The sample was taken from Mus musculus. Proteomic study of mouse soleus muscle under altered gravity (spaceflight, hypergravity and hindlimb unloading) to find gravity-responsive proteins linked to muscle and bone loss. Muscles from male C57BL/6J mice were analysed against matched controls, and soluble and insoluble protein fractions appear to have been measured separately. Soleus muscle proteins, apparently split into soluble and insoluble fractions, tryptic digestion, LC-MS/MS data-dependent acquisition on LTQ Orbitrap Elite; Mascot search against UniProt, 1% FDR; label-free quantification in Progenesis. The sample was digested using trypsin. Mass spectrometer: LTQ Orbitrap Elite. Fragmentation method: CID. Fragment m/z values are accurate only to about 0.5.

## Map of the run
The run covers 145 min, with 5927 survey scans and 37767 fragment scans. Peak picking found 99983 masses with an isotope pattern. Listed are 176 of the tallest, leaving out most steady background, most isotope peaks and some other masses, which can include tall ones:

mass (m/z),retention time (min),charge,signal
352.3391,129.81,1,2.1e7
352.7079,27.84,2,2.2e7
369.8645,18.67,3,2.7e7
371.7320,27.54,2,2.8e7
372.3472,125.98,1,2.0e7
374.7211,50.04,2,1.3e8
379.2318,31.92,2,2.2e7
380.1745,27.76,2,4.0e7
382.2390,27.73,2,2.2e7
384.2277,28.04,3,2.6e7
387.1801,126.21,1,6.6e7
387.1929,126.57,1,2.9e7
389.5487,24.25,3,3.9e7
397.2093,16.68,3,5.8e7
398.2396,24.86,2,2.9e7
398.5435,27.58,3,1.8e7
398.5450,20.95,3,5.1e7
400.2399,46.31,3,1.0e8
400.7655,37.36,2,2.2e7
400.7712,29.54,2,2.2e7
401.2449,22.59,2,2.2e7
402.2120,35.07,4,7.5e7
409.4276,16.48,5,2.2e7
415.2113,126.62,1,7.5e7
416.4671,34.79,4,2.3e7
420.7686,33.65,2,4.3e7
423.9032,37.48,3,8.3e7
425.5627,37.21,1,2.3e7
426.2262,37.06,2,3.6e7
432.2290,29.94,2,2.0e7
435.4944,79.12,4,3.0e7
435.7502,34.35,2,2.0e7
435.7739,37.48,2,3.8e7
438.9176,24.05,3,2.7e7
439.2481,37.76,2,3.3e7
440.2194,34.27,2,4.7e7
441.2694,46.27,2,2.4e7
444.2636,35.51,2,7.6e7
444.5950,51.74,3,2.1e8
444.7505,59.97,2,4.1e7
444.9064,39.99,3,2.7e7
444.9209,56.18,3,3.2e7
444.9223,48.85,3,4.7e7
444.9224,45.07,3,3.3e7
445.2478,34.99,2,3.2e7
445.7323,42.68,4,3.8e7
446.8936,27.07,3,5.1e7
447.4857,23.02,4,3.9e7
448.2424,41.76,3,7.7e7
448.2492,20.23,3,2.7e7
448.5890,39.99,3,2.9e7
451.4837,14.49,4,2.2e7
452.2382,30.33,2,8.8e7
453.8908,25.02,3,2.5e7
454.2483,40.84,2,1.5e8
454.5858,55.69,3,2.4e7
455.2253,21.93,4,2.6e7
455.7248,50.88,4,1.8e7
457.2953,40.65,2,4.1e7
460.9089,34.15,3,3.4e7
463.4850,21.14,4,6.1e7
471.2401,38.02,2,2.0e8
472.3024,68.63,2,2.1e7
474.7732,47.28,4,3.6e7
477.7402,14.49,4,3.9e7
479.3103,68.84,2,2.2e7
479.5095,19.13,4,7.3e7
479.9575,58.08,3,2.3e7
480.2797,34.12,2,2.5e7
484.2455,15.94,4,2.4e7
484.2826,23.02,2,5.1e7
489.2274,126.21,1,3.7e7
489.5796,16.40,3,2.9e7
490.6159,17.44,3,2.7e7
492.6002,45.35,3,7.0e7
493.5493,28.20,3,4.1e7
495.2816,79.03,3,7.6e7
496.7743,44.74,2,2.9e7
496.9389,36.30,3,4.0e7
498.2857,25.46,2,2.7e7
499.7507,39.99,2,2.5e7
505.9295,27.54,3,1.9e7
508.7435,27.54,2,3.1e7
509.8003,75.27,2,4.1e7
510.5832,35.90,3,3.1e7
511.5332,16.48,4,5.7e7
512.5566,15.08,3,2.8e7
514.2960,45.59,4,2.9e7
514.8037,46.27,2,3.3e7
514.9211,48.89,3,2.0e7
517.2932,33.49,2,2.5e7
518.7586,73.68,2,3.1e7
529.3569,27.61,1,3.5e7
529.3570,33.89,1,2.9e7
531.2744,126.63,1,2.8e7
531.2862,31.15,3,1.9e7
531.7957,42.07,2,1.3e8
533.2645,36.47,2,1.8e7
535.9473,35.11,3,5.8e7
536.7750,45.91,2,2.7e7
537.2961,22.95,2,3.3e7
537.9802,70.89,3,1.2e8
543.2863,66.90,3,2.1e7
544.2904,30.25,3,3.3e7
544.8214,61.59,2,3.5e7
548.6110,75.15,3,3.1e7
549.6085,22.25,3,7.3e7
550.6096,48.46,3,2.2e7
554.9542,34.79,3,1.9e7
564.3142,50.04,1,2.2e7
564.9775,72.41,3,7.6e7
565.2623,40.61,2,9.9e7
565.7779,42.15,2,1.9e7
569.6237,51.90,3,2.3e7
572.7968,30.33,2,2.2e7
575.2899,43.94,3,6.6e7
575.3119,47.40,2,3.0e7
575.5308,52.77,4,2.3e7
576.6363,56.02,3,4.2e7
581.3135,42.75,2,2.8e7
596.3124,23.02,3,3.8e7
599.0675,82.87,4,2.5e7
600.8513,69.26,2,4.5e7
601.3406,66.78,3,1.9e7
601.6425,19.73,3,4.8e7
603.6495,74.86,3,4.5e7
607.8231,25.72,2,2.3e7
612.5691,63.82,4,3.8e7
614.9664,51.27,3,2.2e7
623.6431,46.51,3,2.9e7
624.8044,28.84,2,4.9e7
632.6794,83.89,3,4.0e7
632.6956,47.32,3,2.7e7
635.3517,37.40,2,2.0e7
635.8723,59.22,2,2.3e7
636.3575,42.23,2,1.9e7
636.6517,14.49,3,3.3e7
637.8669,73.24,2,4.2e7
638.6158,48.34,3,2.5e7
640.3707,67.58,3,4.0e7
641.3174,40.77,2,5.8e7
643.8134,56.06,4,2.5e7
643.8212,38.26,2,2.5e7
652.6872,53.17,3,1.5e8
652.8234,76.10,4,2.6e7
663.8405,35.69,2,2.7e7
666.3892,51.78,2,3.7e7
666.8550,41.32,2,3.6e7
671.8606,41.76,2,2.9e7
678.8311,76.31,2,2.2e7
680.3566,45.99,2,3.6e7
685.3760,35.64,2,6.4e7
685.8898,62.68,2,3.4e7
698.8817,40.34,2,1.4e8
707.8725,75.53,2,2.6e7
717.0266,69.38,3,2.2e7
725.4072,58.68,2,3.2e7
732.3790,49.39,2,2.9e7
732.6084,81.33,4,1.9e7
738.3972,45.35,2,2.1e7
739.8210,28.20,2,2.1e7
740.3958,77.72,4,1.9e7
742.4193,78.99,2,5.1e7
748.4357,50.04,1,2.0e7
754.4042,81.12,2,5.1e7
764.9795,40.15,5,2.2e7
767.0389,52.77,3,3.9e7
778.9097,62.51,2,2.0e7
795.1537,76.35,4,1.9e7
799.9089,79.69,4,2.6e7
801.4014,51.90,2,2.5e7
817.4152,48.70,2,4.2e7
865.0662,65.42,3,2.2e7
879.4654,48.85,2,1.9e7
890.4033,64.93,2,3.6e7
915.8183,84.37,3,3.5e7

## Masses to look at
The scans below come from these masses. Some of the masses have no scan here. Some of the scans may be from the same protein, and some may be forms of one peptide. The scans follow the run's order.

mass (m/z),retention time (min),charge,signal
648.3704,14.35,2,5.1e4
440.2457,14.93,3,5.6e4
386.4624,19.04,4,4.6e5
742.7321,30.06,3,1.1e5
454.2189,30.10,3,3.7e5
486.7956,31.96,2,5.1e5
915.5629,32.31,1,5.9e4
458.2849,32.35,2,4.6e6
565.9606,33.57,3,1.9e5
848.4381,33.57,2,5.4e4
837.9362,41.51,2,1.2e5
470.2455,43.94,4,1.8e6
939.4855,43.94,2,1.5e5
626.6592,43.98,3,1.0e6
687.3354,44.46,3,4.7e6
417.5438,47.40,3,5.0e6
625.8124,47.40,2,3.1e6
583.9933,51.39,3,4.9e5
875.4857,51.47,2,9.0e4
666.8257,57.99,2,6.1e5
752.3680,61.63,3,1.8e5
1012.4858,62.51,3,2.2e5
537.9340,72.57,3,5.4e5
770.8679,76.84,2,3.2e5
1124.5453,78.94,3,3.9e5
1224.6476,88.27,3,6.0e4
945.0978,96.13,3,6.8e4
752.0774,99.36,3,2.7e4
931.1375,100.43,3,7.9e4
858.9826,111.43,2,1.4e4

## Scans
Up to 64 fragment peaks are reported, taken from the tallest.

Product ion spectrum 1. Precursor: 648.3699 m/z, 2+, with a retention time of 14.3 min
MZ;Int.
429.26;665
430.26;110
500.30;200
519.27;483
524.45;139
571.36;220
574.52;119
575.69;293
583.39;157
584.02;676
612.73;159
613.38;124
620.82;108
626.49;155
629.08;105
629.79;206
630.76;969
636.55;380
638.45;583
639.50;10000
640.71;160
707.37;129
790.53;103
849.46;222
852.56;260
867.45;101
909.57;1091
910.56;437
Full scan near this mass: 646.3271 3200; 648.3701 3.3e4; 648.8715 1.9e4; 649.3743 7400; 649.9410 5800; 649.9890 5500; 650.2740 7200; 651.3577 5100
Marked peaks: 429.26: y4 | 500.30: y5 | 584.02: y12 2+ | 571.36: b5 | 849.46: b9-H2O | 639.50: parent-H2O 2+ | 430.26: y4 M+1
Candidate peptides:
#1 EALEKAGPAPKGK [high, 90%]
From: Actin maturation protease (Actmap, J3QPC3)

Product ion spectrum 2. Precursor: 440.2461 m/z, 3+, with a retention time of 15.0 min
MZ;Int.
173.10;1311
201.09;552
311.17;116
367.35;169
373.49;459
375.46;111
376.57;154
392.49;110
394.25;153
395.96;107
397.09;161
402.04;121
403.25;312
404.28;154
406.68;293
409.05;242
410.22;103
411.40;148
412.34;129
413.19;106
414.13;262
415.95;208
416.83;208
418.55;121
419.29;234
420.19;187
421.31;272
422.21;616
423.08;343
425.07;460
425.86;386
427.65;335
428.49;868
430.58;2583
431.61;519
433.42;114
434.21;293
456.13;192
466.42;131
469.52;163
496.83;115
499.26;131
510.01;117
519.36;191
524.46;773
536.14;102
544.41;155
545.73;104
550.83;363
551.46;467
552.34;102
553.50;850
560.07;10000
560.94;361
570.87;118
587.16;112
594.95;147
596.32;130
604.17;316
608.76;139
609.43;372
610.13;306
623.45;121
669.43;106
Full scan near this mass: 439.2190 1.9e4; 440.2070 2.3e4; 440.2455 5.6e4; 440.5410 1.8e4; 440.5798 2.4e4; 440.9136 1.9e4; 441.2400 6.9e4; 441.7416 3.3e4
Marked peaks: 524.46: y8 2+ | 560.07: y9 2+ | 609.43: y10 2+ | 201.09: b2 | 173.10: a2
Candidate peptides:
#1 TVAHIQTVQH[+57.0215]K [low, 50%]
#2 TVAH[+57.0215]IQTVQHK [very low, 15%]
The fragments leave the site open.
From: Long-chain specific acyl-CoA dehydrogenase, mitochondrial (Acadl, P51174), if the peptide is right

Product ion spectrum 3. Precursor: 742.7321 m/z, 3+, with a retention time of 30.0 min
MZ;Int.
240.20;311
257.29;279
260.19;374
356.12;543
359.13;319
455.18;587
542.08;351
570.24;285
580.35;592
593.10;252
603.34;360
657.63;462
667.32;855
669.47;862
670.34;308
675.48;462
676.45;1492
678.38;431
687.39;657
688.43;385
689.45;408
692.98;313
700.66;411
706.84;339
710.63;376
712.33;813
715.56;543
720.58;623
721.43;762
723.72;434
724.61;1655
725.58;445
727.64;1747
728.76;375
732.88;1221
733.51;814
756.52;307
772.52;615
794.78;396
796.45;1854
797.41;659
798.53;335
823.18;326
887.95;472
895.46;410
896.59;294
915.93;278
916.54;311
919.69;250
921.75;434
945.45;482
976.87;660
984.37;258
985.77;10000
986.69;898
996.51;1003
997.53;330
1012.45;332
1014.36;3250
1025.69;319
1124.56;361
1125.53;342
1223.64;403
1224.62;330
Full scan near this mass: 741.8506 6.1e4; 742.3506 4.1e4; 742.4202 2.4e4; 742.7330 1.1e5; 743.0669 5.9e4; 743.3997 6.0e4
Marked peaks: -
Candidate peptides: no confident match

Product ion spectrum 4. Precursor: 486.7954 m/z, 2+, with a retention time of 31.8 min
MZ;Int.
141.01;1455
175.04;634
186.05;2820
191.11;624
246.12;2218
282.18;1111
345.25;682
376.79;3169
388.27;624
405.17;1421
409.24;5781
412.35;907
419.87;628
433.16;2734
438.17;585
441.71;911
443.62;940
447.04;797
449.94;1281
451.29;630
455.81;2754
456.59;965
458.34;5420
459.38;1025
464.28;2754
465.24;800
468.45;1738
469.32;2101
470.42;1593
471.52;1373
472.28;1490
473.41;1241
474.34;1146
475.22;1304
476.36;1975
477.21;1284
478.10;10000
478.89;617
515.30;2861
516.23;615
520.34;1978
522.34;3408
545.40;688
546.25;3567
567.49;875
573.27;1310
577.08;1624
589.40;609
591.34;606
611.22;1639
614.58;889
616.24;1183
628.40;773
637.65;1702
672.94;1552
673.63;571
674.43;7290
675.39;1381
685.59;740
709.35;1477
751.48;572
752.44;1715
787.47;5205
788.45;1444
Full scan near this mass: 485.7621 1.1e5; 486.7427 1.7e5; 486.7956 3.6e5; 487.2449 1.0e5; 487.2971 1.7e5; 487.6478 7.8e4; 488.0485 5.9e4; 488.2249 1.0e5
Marked peaks: 175.04: y1 | 345.25: y3 | 458.34: y4 | 573.27: y5 | 674.43: y6 | 787.47: y7 | 515.30: b4 | 628.40: b5 | 685.59: b6 | 282.18: b2-NH3 | 478.10: parent-H2O 2+ | 459.38: y4 M+1 | 516.23: b4 M+1 | 675.39: y6 M+1 | 788.45: y7 M+1
Candidate peptides:
#1 K[+57.0215]LTDIGIR [low, 50%]
#2 [+57.0215]-KLTDIGIR [low, 40%]
The fragments leave the site open.
From: a variant or close relative of Long-chain specific acyl-CoA dehydrogenase, mitochondrial (Acadl, P51174)

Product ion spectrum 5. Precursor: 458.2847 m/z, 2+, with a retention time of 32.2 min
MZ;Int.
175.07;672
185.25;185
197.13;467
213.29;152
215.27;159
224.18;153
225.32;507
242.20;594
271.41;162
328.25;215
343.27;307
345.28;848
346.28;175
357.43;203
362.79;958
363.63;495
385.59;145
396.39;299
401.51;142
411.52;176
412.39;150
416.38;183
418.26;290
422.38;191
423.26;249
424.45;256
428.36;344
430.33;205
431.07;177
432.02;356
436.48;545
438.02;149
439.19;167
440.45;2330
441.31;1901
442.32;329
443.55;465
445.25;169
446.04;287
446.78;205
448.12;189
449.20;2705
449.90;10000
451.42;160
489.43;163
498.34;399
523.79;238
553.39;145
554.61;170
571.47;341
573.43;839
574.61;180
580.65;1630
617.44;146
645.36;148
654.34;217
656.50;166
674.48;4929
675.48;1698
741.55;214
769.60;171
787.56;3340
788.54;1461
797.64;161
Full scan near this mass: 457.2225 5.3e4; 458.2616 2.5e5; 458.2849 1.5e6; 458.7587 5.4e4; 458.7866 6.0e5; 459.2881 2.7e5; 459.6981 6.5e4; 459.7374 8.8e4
Marked peaks: 175.07: y1 | 345.28: y3 | 573.43: y5 | 674.48: y6 | 787.56: y7 | 242.20: b2 | 343.27: b3 | 571.47: b5 | 741.55: b7 | 328.25: y3-NH3 | 225.32: b2-NH3 | 430.33: a4 | 440.45: b4-H2O or y4-H2O | 449.20: parent-H2O 2+ | 574.61: y5 M+1 | 675.48: y6 M+1 | 788.54: y7 M+1
Candidate peptides:
#1 KLTDIGIR [high, 95%]
From: a variant or close relative of Long-chain specific acyl-CoA dehydrogenase, mitochondrial (Acadl, P51174)

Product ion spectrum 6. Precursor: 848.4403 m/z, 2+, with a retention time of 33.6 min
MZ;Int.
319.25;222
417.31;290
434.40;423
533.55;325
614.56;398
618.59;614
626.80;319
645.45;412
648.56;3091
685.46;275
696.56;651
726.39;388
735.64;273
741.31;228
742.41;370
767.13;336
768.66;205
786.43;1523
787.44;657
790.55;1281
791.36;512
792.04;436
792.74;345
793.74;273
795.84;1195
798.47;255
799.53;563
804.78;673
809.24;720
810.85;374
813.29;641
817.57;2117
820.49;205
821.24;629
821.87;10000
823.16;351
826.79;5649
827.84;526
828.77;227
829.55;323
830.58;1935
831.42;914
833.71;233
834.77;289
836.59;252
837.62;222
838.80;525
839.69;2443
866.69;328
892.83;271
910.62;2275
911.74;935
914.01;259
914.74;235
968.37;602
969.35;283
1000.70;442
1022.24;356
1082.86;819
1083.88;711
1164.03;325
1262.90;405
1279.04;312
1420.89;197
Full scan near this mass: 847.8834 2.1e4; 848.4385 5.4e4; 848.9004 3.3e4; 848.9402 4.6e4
Marked peaks: 434.40: y4 | 533.55: y5 | 696.56: y6 | 910.62: y8 | 1082.86: y10 | 648.56: y12 2+ | 614.56: b6 | 786.43: b8 | 1000.70: b10 | 1262.90: b12 | 1420.89: b14 | 417.31: y4-NH3 | 839.69: parent-H2O 2+ | 787.44: b8 M+1 | 911.74: y8 M+1 | 1083.88: y10 M+1
Candidate peptides:
#1 TVAEGRGDTLYVGTTR [very high, 99%]
From: Echinoderm microtubule-associated protein-like 2 (Eml2, Q7TNG5)

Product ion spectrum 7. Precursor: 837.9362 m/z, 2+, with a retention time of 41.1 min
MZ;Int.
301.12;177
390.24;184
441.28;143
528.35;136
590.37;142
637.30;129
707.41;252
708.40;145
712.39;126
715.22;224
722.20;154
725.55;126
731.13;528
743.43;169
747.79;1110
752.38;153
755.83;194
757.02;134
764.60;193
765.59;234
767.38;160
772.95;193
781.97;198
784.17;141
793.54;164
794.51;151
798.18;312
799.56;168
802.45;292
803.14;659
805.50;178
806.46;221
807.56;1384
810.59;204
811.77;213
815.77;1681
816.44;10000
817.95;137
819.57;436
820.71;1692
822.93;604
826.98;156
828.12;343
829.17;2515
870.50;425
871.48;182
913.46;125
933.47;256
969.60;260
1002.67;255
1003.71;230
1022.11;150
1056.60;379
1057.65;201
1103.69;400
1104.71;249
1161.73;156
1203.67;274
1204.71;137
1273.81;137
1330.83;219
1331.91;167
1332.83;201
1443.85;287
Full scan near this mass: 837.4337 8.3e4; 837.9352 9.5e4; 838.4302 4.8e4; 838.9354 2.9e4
Marked peaks: 707.41: y6 | 870.50: y7 | 969.60: y8 | 1056.60: y9 | 1203.67: y10 | 1332.83: y11 | 731.13: y12 2+ | 805.50: b7 | 829.17: parent-H2O 2+ | 708.40: y6 M+1 | 871.48: y7 M+1 | 1057.65: y9 M+1 | 1204.71: y10 M+1
Candidate peptides:
#1 LTKEFSVYMTKDGR [high, 90%]
From: Aspartate aminotransferase, mitochondrial (Got2, P05202)

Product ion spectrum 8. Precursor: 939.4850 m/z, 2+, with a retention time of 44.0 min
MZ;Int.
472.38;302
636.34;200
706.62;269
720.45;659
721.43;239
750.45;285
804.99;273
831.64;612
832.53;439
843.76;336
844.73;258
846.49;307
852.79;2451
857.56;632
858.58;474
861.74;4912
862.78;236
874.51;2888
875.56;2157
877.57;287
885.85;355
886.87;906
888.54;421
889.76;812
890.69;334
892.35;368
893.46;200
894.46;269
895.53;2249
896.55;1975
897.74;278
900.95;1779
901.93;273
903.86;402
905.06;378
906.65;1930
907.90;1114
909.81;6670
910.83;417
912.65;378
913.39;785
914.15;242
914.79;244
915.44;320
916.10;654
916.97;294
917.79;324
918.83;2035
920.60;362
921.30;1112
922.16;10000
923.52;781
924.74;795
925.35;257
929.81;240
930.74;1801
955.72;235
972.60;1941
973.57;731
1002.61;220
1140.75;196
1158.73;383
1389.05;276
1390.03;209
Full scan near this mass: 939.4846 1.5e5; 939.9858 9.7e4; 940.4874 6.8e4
Marked peaks: 906.65: y7 | 1158.73: y9 | 861.74: y14 2+ | 720.45: b6 | 857.56: b7 | 972.60: b8 | 472.38: y4-H2O | 888.54: y7-H2O | 1140.75: y9-H2O | 852.79: b14 2+ or y14-H2O 2+ | 930.74: parent-H2O 2+ | 721.43: b6 M+1 | 973.57: b8 M+1
Candidate peptides:
#1 RIFSSEHDIFRESVR [very high, 99%]
From: Long-chain specific acyl-CoA dehydrogenase, mitochondrial (Acadl, P51174)

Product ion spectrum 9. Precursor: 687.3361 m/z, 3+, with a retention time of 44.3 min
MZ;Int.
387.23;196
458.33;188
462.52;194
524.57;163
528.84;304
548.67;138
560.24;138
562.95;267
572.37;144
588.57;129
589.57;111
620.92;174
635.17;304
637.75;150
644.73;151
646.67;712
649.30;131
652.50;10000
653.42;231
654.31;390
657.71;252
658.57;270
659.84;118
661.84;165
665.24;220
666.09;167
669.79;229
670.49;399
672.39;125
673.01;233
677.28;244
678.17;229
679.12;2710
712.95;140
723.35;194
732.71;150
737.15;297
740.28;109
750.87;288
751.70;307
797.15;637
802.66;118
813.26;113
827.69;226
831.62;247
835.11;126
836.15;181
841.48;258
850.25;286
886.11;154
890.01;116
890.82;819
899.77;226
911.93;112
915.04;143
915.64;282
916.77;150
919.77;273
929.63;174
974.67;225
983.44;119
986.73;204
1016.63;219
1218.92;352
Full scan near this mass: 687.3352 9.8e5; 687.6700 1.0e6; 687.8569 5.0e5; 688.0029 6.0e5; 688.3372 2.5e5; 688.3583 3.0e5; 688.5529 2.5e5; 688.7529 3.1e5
Marked peaks: 831.62: y8 | 528.84: y11 2+ | 679.12: b14-NH3 2+
Candidate peptides:
#1 [+57.0215]-C[+57.0215]IGAIAMTEPGAGSDLQGVR [very low, 15%]
#2 C[+57.0215]IGAIAMTE[+57.0215]PGAGSDLQGVR [very low, 5%]
#3 C[+57.0215]IGAIAM[+57.0215]TEPGAGSDLQGVR [very low, 5%]
The fragments leave the site open.
From: Long-chain specific acyl-CoA dehydrogenase, mitochondrial (Acadl, P51174), if the peptide is right

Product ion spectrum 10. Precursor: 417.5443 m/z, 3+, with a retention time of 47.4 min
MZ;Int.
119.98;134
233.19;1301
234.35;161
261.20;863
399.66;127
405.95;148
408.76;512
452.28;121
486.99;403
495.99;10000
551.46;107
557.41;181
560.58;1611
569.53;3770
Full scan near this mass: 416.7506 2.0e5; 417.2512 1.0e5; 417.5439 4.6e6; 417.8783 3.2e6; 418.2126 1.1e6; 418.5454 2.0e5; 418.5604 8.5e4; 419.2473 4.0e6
Marked peaks: 495.99: y8 2+ | 569.53: y9 2+ | 261.20: b2 | 486.99: y8-H2O 2+ | 233.19: a2 | 560.58: y9-H2O 2+ or y9-NH3 2+
Candidate peptides:
#1 IFSSEHDIFR [high, 90%]
From: Long-chain specific acyl-CoA dehydrogenase, mitochondrial (Acadl, P51174)

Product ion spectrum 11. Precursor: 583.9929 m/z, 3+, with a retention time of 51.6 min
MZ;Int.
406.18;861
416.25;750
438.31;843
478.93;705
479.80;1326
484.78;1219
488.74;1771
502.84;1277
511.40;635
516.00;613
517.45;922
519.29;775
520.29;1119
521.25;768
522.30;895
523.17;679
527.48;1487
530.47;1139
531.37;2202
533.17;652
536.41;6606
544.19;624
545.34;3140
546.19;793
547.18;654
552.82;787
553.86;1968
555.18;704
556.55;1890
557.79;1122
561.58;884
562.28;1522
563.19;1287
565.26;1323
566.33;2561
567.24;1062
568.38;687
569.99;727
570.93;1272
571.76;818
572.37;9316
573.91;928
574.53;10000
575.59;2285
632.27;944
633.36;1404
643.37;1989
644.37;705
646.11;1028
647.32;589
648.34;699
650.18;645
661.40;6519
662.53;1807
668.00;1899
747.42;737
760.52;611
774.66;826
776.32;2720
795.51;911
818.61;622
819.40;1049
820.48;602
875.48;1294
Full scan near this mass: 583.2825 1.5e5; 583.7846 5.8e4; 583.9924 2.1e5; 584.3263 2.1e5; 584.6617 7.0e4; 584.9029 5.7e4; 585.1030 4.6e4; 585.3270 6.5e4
Marked peaks: 416.25: y4 | 517.45: y5 | 574.53: y6 | 661.40: y7 | 774.66: y8 | 648.34: b6 | 747.42: b7 | 488.74: b9 2+ | 545.34: b10 2+ | 668.00: b13 2+ | 438.31: y9 2+ or b8 2+ | 536.41: y15 3+ or b10-H2O 2+ | 875.48: y9 or b8 | 575.59: y6 M+1 | 662.53: y7 M+1
Candidate peptides:
#1 SGRFVTVQTISGTGALR [very high, 99%]
From: Aspartate aminotransferase, mitochondrial (Got2, P05202)

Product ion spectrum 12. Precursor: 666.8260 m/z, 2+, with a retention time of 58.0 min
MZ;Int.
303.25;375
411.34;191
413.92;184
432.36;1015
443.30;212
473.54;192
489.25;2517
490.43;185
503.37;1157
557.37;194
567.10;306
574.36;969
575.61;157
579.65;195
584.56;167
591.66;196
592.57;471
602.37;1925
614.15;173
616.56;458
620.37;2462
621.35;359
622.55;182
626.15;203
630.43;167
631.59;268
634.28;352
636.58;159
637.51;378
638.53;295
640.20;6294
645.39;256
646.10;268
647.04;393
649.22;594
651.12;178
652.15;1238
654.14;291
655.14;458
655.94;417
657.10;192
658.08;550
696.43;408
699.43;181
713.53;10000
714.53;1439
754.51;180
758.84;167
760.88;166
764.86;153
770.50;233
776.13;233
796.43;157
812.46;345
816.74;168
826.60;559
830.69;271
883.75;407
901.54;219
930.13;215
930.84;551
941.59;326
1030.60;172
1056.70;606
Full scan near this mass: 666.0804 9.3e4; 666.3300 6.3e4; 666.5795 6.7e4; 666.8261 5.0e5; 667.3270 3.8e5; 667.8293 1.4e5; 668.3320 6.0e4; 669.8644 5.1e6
Marked peaks: 303.25: y2 | 432.36: y3 | 503.37: y4 | 616.56: y5 | 713.53: y6 | 826.60: y7 | 941.59: y8 | 1056.70: y9 | 620.37: b5 | 901.54: b8 | 1030.60: b9 | 696.43: y6-NH3 | 489.25: b4-H2O | 812.46: b7-H2O | 602.37: b5-H2O or y10 2+ | 658.08: parent-H2O 2+ | 490.43: b4-H2O M+1 | 621.35: b5 M+1 | 714.53: y6 M+1
Candidate peptides:
#1 EFDDLPLAEQR [very high, 99%]
From: Sarcoplasmic/endoplasmic reticulum calcium ATPase 1 (Atp2a1, Q8R429)

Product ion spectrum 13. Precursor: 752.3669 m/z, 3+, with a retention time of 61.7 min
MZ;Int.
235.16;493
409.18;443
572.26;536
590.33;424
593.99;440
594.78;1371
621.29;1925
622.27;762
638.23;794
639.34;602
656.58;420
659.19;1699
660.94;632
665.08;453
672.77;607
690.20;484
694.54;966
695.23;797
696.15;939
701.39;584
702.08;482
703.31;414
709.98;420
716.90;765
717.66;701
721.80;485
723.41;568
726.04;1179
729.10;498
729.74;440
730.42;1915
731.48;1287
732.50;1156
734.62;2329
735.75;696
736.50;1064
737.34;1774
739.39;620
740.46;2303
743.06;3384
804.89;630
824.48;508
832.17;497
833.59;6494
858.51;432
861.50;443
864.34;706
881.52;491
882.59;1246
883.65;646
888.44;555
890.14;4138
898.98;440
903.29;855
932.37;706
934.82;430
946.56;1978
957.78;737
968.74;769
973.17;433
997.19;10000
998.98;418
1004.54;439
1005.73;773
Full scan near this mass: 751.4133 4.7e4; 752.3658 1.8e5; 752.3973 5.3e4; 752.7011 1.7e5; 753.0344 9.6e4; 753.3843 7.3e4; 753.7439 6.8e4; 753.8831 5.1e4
Marked peaks: 409.18: y3 | 638.23: y5 | 701.39: y11 2+ | 833.59: y13 2+ | 890.14: y14 2+ | 946.56: y15 2+ | 997.19: y16 2+ | 590.33: b5 | 621.29: y5-NH3 | 743.06: y12-H2O 2+ | 235.16: a2 | 622.27: y5-NH3 M+1
Candidate peptides:
#1 YVTLIYTNYENGK[+58.0055]NDYVK [moderate, 70%]
From: Glutathione S-transferase P 1 (Gstp1, P19157), if the peptide is right

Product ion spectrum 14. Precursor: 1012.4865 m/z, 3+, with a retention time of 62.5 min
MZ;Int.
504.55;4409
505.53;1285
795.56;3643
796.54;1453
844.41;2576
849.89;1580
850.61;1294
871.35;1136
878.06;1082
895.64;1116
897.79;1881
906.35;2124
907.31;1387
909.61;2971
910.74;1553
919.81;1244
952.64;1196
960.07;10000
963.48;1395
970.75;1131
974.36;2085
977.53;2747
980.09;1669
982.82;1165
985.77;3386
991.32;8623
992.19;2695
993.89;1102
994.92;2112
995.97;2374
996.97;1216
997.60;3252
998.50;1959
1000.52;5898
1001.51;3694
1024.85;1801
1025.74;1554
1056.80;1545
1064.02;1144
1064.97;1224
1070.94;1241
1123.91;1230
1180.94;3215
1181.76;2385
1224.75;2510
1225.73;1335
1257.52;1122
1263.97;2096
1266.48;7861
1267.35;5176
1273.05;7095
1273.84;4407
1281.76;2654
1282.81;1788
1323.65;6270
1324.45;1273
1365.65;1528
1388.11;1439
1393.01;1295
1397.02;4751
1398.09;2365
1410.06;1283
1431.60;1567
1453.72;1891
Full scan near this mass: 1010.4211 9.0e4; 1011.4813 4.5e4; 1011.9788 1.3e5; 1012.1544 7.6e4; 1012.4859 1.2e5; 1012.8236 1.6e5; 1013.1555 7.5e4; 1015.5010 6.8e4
Marked peaks: 504.55: y4 | 795.56: y7 | 909.61: y8 | 1281.76: y12 | 906.35: y16 2+ | 963.48: y17 2+ | 1070.94: y19 2+ | 1273.05: y23 2+ | 1397.02: y25 2+ | 974.36: y26 3+ | 895.64: b8 | 1224.75: b11 | 1266.48: b23 2+ | 1180.94: y21 2+ or y11 | 505.53: y4 M+1 | 796.54: y7 M+1 | 910.74: y8 M+1 | 1225.73: b11 M+1 | 1282.81: y12 M+1
Candidate peptides:
#1 NKM[+15.9949]TPSGYTLDQC[+57.0215]IQTGVDNPGHPFIK at M+1 [very low, 25%]
#2 NKM[+15.9949]TPSGYTLDQ[+0.9840]C[+57.0215]IQTGVDNPGHPFIK [very low, 25%]
#3 NKM[+15.9949]TPSGYTLDQC[+57.0215]IQTGVDN[+0.9840]PGHPFIK [very low, 15%]
#4 NKM[+15.9949]TPSGYTLDQC[+57.0215]IQ[+0.9840]TGVDNPGHPFIK [very low, 10%]
From: Creatine kinase S-type, mitochondrial (Ckmt2, Q6P8J7), if the peptide is right

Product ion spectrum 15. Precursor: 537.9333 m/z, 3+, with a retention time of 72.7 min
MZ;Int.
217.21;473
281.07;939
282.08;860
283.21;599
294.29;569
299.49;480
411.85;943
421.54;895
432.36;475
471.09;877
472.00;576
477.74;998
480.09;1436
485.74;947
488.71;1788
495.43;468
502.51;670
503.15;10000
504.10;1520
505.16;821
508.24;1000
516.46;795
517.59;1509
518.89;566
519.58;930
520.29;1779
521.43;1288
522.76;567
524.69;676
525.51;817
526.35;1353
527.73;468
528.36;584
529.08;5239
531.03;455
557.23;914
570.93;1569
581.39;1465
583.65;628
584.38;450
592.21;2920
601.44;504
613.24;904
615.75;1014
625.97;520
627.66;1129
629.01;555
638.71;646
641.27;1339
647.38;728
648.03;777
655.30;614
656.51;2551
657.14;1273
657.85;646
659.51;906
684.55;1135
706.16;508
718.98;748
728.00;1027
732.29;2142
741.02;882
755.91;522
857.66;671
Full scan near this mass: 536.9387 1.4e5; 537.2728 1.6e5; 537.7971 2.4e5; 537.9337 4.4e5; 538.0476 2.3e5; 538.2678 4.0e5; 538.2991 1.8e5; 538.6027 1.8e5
Marked peaks: -
Candidate peptides: unidentified

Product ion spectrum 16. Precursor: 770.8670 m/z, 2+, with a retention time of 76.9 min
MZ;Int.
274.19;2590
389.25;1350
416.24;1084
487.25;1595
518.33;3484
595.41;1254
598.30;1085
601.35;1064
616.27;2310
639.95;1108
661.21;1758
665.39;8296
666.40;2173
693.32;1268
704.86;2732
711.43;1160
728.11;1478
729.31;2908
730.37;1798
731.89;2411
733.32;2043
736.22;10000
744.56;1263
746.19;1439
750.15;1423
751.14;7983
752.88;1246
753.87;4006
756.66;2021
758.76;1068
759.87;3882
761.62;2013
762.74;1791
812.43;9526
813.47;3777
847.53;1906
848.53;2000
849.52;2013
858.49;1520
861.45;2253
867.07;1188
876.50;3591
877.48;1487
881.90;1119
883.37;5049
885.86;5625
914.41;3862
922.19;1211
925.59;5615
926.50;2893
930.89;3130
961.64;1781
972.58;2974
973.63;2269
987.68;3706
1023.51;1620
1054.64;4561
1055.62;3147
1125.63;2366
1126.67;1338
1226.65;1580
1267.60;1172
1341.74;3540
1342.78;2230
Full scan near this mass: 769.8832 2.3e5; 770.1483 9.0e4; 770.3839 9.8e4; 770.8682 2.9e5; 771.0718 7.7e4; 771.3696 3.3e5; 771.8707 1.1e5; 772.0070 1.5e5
Marked peaks: 274.19: y2 | 389.25: y3 | 518.33: y4 | 665.39: y5 | 812.43: y6 | 925.59: y7 | 1054.64: y8 | 1125.63: y9 | 1226.65: y10 | 1341.74: y11 | 416.24: b4 | 487.25: b5 | 616.27: b6 | 729.31: b7 | 876.50: b8 | 1023.51: b9 | 1267.60: b11 | 598.30: b6-H2O | 711.43: b7-H2O | 858.49: b8-H2O | 666.40: y5 M+1 | 730.37: b7 M+1 | 813.47: y6 M+1 | 877.48: b8 M+1 | 926.50: y7 M+1 | 1055.62: y8 M+1 | 1126.67: y9 M+1 | 1342.78: y11 M+1
Candidate peptides:
#1 AQDTAELFFEDVR [very high, 99%]
From: Long-chain specific acyl-CoA dehydrogenase, mitochondrial (Acadl, P51174)

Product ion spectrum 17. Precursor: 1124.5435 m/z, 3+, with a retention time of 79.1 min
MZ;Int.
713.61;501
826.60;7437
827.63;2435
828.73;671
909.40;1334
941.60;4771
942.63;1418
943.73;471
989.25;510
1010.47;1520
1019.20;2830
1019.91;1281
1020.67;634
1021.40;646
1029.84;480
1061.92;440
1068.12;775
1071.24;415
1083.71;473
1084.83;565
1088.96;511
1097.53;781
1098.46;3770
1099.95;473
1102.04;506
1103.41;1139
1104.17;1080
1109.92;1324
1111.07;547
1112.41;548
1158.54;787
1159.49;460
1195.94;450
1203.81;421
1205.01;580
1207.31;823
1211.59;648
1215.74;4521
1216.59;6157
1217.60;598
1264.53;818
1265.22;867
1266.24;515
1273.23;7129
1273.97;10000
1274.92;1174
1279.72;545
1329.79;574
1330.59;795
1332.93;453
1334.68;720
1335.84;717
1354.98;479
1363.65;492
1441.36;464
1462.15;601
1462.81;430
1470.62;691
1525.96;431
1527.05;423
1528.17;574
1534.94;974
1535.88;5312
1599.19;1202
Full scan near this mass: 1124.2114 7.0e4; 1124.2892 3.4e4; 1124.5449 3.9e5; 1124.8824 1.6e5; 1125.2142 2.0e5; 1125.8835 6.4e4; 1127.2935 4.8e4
Marked peaks: 713.61: y6 | 826.60: y7 | 941.60: y8 | 1203.81: y10 | 1332.93: y11 | 1019.20: y17 2+ | 1334.68: b12 | 1084.83: b19 2+ | 1215.74: b21 2+ | 1273.23: b22 2+ | 1329.79: b23 2+ | 1534.94: b27 2+ | 1599.19: b28 2+ | 1264.53: b22-H2O 2+ or b22-NH3 2+ | 827.63: y7 M+1 | 942.63: y8 M+1 | 1335.84: b12 M+1
Candidate peptides:
#1 IGIFSENEEVTDRAYTGREFDDLPLAEQR at M+1 [moderate, 70%]
#2 IGIFSEN[+0.9840]EEVTDRAYTGREFDDLPLAEQR [very low, 10%]
#3 IGIFSENEEVTDRAYTGREFDDLPLAEQ[+0.9840]R [very low, 10%]
From: Sarcoplasmic/endoplasmic reticulum calcium ATPase 1 (Atp2a1, Q8R429)

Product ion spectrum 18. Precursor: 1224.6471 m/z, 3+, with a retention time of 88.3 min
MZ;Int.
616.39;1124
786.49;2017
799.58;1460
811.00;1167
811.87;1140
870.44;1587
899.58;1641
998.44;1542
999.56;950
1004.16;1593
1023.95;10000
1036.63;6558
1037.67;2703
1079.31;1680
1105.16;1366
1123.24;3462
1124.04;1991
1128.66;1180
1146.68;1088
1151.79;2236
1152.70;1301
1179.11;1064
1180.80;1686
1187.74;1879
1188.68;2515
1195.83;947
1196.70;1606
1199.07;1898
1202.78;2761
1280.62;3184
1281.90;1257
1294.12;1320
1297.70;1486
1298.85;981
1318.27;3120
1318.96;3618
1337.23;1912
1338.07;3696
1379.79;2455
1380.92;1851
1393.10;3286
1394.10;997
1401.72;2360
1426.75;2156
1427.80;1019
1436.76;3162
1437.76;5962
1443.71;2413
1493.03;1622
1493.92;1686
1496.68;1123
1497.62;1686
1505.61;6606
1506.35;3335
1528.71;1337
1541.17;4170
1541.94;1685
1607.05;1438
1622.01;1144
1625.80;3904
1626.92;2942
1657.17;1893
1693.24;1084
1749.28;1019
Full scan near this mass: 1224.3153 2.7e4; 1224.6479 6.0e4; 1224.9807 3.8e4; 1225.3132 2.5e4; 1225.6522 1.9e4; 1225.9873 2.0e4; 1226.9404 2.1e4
Marked peaks: 616.39: y5 | 786.49: y7 | 899.58: y8 | 1036.63: y9 | 1151.79: y10 | 1280.62: y11 | 1379.79: y12 | 811.00: y14 2+ | 1023.95: y18 2+ | 1123.24: y20 2+ | 1337.23: y24 2+ | 1401.72: y25 2+ | 1436.76: y26 2+ | 1505.61: y27 2+ | 1004.16: y27 3+ | 1541.17: y28 2+ | 1657.17: y30 2+ | 1105.16: y30 3+ | 870.44: b9 | 998.44: b10 | 1297.70: b13 | 1426.75: b14 | 1497.62: b15 | 1625.80: b16 | 1146.68: b22 2+ | 1318.27: b25 2+ | 1443.71: b27 2+ | 1128.66: y31 3+ or b32 3+ | 1749.28: y32 2+ or b33 2+ | 999.56: b10 M+1 | 1037.67: y9 M+1 | 1152.70: y10 M+1 | 1298.85: b13 M+1 | 1380.92: y12 M+1 | 1427.80: b14 M+1 | 1626.92: b16 M+1
Candidate peptides:
#1 SSLATMAHAQSLVEAQPNVDKLVEDHLAVQSLIR at M+1 [low, 50%]
#2 SSLATMAHAQSLVEAQPN[+0.9840]VDKLVEDHLAVQSLIR [very low, 20%]
#3 SSLATMAHAQ[+0.9840]SLVEAQPNVDKLVEDHLAVQSLIR [very low, 5%]
From: 2-oxoglutarate dehydrogenase complex component E1 (Ogdh, Q60597), if the peptide is right

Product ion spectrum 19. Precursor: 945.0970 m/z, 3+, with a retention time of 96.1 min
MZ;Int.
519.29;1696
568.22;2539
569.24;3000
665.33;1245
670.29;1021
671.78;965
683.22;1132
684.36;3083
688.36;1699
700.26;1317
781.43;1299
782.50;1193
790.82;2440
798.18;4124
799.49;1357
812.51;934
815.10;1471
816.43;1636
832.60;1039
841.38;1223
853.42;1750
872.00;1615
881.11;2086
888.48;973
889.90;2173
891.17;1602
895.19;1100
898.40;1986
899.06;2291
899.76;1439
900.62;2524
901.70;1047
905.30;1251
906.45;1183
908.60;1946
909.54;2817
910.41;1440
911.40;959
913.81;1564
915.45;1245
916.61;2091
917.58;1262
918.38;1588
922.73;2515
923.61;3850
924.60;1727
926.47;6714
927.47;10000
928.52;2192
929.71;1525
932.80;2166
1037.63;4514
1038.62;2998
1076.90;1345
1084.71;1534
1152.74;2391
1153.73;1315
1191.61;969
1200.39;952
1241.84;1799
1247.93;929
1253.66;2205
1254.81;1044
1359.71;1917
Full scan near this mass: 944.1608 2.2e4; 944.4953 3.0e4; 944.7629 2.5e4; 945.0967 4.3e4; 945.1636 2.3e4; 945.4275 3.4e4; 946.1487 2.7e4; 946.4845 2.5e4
Marked peaks: 665.33: y5 | 812.51: y6 | 1037.63: y8 | 1152.74: y9 | 1253.66: y10 | 916.61: y15 2+ | 1359.71: b11 | 898.40: b15 2+ | 1084.71: b18 2+ | 1038.62: y8 M+1 | 1153.73: y9 M+1 | 1254.81: y10 M+1
Candidate peptides:
#1 LDWSHNFTNMLGYTDPQFTELM[+15.9949]R at M+1 [low, 40%]
#2 LDWSHN[+0.9840]FTNMLGYTDPQFTELM[+15.9949]R [very low, 15%]
#3 LDWSHNFTN[+0.9840]MLGYTDPQFTELM[+15.9949]R [very low, 10%]
From: Citrate synthase, mitochondrial (Cs, Q9CZU6), if the peptide is right

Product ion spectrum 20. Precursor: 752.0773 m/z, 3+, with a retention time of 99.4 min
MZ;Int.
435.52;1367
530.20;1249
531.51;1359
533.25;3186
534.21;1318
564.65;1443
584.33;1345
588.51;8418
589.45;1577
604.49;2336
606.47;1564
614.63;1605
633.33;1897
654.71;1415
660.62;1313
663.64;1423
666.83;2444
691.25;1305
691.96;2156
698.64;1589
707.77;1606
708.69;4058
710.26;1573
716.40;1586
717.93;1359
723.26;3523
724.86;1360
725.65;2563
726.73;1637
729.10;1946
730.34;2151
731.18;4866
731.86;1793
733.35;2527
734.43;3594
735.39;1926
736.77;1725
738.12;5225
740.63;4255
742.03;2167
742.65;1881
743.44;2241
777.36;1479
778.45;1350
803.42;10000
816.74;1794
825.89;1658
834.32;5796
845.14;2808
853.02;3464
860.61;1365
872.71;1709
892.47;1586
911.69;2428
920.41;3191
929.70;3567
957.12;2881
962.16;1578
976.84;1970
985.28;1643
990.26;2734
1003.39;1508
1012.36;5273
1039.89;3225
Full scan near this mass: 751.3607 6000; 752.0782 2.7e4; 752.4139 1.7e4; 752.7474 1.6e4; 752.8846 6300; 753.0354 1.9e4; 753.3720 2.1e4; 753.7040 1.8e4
Marked peaks: 531.51: y5 | 588.51: y6 | 872.71: y8 | 929.70: y9 | 530.20: y10 2+ | 729.10: y14 2+ | 985.28: y19 2+ | 691.96: b13 2+ | 834.32: b15 2+ | 920.41: b17 2+ | 1012.36: b19 2+ | 663.64: b12 2+ or y13-H2O 2+ | 589.45: y6 M+1
Candidate peptides:
#1 REVENVAITALEGLK[+43.0058]GDLAGR [high, 85%]
From: Creatine kinase S-type, mitochondrial (Ckmt2, Q6P8J7)

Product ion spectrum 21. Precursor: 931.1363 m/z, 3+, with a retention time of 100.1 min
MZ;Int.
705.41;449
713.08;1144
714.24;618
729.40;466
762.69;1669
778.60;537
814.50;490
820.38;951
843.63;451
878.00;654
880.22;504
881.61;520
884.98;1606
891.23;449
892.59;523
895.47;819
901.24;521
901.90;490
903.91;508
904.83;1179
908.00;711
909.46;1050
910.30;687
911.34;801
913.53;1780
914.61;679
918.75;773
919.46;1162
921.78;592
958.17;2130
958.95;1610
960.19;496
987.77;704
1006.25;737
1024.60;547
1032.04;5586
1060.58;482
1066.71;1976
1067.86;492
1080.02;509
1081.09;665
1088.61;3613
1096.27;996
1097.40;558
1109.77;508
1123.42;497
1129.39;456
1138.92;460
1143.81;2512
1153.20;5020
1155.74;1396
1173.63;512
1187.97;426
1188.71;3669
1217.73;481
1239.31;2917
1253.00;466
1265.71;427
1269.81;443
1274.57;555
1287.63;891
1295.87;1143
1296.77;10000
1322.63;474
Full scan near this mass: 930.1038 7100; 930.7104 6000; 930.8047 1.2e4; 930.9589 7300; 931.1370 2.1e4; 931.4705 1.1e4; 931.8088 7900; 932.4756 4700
Marked peaks: 1269.81: y12 | 820.38: y15 2+ | 884.98: y16 2+ | 1032.04: y18 2+ | 1088.61: y19 2+ | 1153.20: y20 2+ | 1188.71: y21 2+ | 1239.31: y22 2+ | 1296.77: y23 2+ | 729.40: b7 | 1287.63: y23-H2O 2+
Candidate peptides:
#1 AQDTAELFFEDVRLPAN[+0.9840]ALLGEENK [low, 40%]
#2 AQDTAELFFEDVRLPANALLGEEN[+0.9840]K [very low, 35%]
The fragments leave the site open.
From: Long-chain specific acyl-CoA dehydrogenase, mitochondrial (Acadl, P51174), if the peptide is right

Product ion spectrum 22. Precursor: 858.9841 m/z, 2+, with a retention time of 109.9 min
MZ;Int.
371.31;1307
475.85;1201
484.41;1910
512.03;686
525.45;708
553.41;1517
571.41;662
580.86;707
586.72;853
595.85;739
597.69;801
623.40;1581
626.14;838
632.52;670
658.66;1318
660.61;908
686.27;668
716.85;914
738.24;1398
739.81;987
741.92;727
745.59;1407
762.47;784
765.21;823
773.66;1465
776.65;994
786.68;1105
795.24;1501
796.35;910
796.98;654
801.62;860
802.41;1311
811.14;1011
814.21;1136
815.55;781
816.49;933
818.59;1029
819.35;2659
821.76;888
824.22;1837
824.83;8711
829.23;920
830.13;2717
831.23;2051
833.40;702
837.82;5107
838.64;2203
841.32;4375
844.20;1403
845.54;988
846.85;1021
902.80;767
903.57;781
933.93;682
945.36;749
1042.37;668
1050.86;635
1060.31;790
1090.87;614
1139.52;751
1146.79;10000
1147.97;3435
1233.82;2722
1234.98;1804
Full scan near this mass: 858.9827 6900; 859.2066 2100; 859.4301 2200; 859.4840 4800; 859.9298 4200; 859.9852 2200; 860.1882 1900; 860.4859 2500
Marked peaks: 658.66: y5 | 525.45: y8 2+ | 1146.79: y9 | 1233.82: y10 | 738.24: y12 2+ | 371.31: b3 | 484.41: b4 | 571.41: b5 | 815.55: b7 | 553.41: b5-H2O | 1147.97: y9 M+1 | 1234.98: y10 M+1
Candidate peptides:
#1 IEQLSPFPFD[+57.0215]LLLK [low, 55%]
#2 IEQLSPFPFDLLLK[+57.0215] [very low, 15%]
The fragments leave the site open.
From: 2-oxoglutarate dehydrogenase complex component E1 (Ogdh, Q60597), if the peptide is right

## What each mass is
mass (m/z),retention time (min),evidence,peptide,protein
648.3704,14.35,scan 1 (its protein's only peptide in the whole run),EALEKAGPAPKGK,Actmap (rests on one peptide)
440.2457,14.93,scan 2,TVAHIQTVQH[+57.0215]K (uncertain),"Acadl, if the peptide is right"
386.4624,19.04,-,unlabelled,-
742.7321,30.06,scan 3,unlabelled,-
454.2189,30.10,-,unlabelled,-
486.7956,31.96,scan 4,K[+57.0215]LTDIGIR (site uncertain),a variant or close relative of Acadl
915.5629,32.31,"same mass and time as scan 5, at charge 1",KLTDIGIR,a variant or close relative of Acadl
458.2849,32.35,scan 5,KLTDIGIR,a variant or close relative of Acadl
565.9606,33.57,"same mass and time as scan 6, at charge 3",TVAEGRGDTLYVGTTR,Eml2
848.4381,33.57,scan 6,TVAEGRGDTLYVGTTR,Eml2
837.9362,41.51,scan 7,LTKEFSVYMTKDGR,Got2
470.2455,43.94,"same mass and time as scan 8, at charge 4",RIFSSEHDIFRESVR,Acadl
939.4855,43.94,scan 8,RIFSSEHDIFRESVR,Acadl
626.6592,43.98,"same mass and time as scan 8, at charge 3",RIFSSEHDIFRESVR,Acadl
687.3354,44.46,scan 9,[+57.0215]-C[+57.0215]IGAIAMTEPGAGSDLQGVR (only a guess),"Acadl, if the peptide is right"
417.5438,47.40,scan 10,IFSSEHDIFR,Acadl
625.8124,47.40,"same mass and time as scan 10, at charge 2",IFSSEHDIFR,Acadl
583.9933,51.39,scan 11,SGRFVTVQTISGTGALR,Got2
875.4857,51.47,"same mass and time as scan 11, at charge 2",SGRFVTVQTISGTGALR,Got2
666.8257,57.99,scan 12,EFDDLPLAEQR,Atp2a1
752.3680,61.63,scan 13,YVTLIYTNYENGK[+58.0055]NDYVK (uncertain),"Gstp1, if the peptide is right"
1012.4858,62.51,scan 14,NKM[+15.9949]TPSGYTLDQC[+57.0215]IQTGVDNPGHPFIK at M+1 (only a guess),"Ckmt2, if the peptide is right"
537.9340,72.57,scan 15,unlabelled,-
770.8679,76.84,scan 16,AQDTAELFFEDVR,Acadl
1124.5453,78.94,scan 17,IGIFSENEEVTDRAYTGREFDDLPLAEQR at M+1 (modification uncertain),Atp2a1
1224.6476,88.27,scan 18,SSLATMAHAQSLVEAQPNVDKLVEDHLAVQSLIR at M+1 (only a guess),"Ogdh, if the peptide is right"
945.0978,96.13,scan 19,LDWSHNFTNMLGYTDPQFTELM[+15.9949]R at M+1 (only a guess),"Cs, if the peptide is right"
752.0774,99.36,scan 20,REVENVAITALEGLK[+43.0058]GDLAGR,Ckmt2
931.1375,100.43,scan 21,AQDTAELFFEDVRLPAN[+0.9840]ALLGEENK (only a guess),"Acadl, if the peptide is right"
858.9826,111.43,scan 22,IEQLSPFPFD[+57.0215]LLLK (uncertain),"Ogdh, if the peptide is right"

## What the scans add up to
- Scans 4, 5, 8, 10 and 16: 4 peptides of Long-chain specific acyl-CoA dehydrogenase, mitochondrial (Acadl, P51174) or of its close relatives. Scans 2, 9 and 21 may belong here too.
- Scans 7 and 11: 2 peptides of Aspartate aminotransferase, mitochondrial (Got2, P05202). These scans cover residues 123-139 and 394-407 of its 430 residues.
- Scans 12 and 17: 2 peptides of Sarcoplasmic/endoplasmic reticulum calcium ATPase 1 (Atp2a1, Q8R429). These scans cover residues 639-667 of its 994 residues.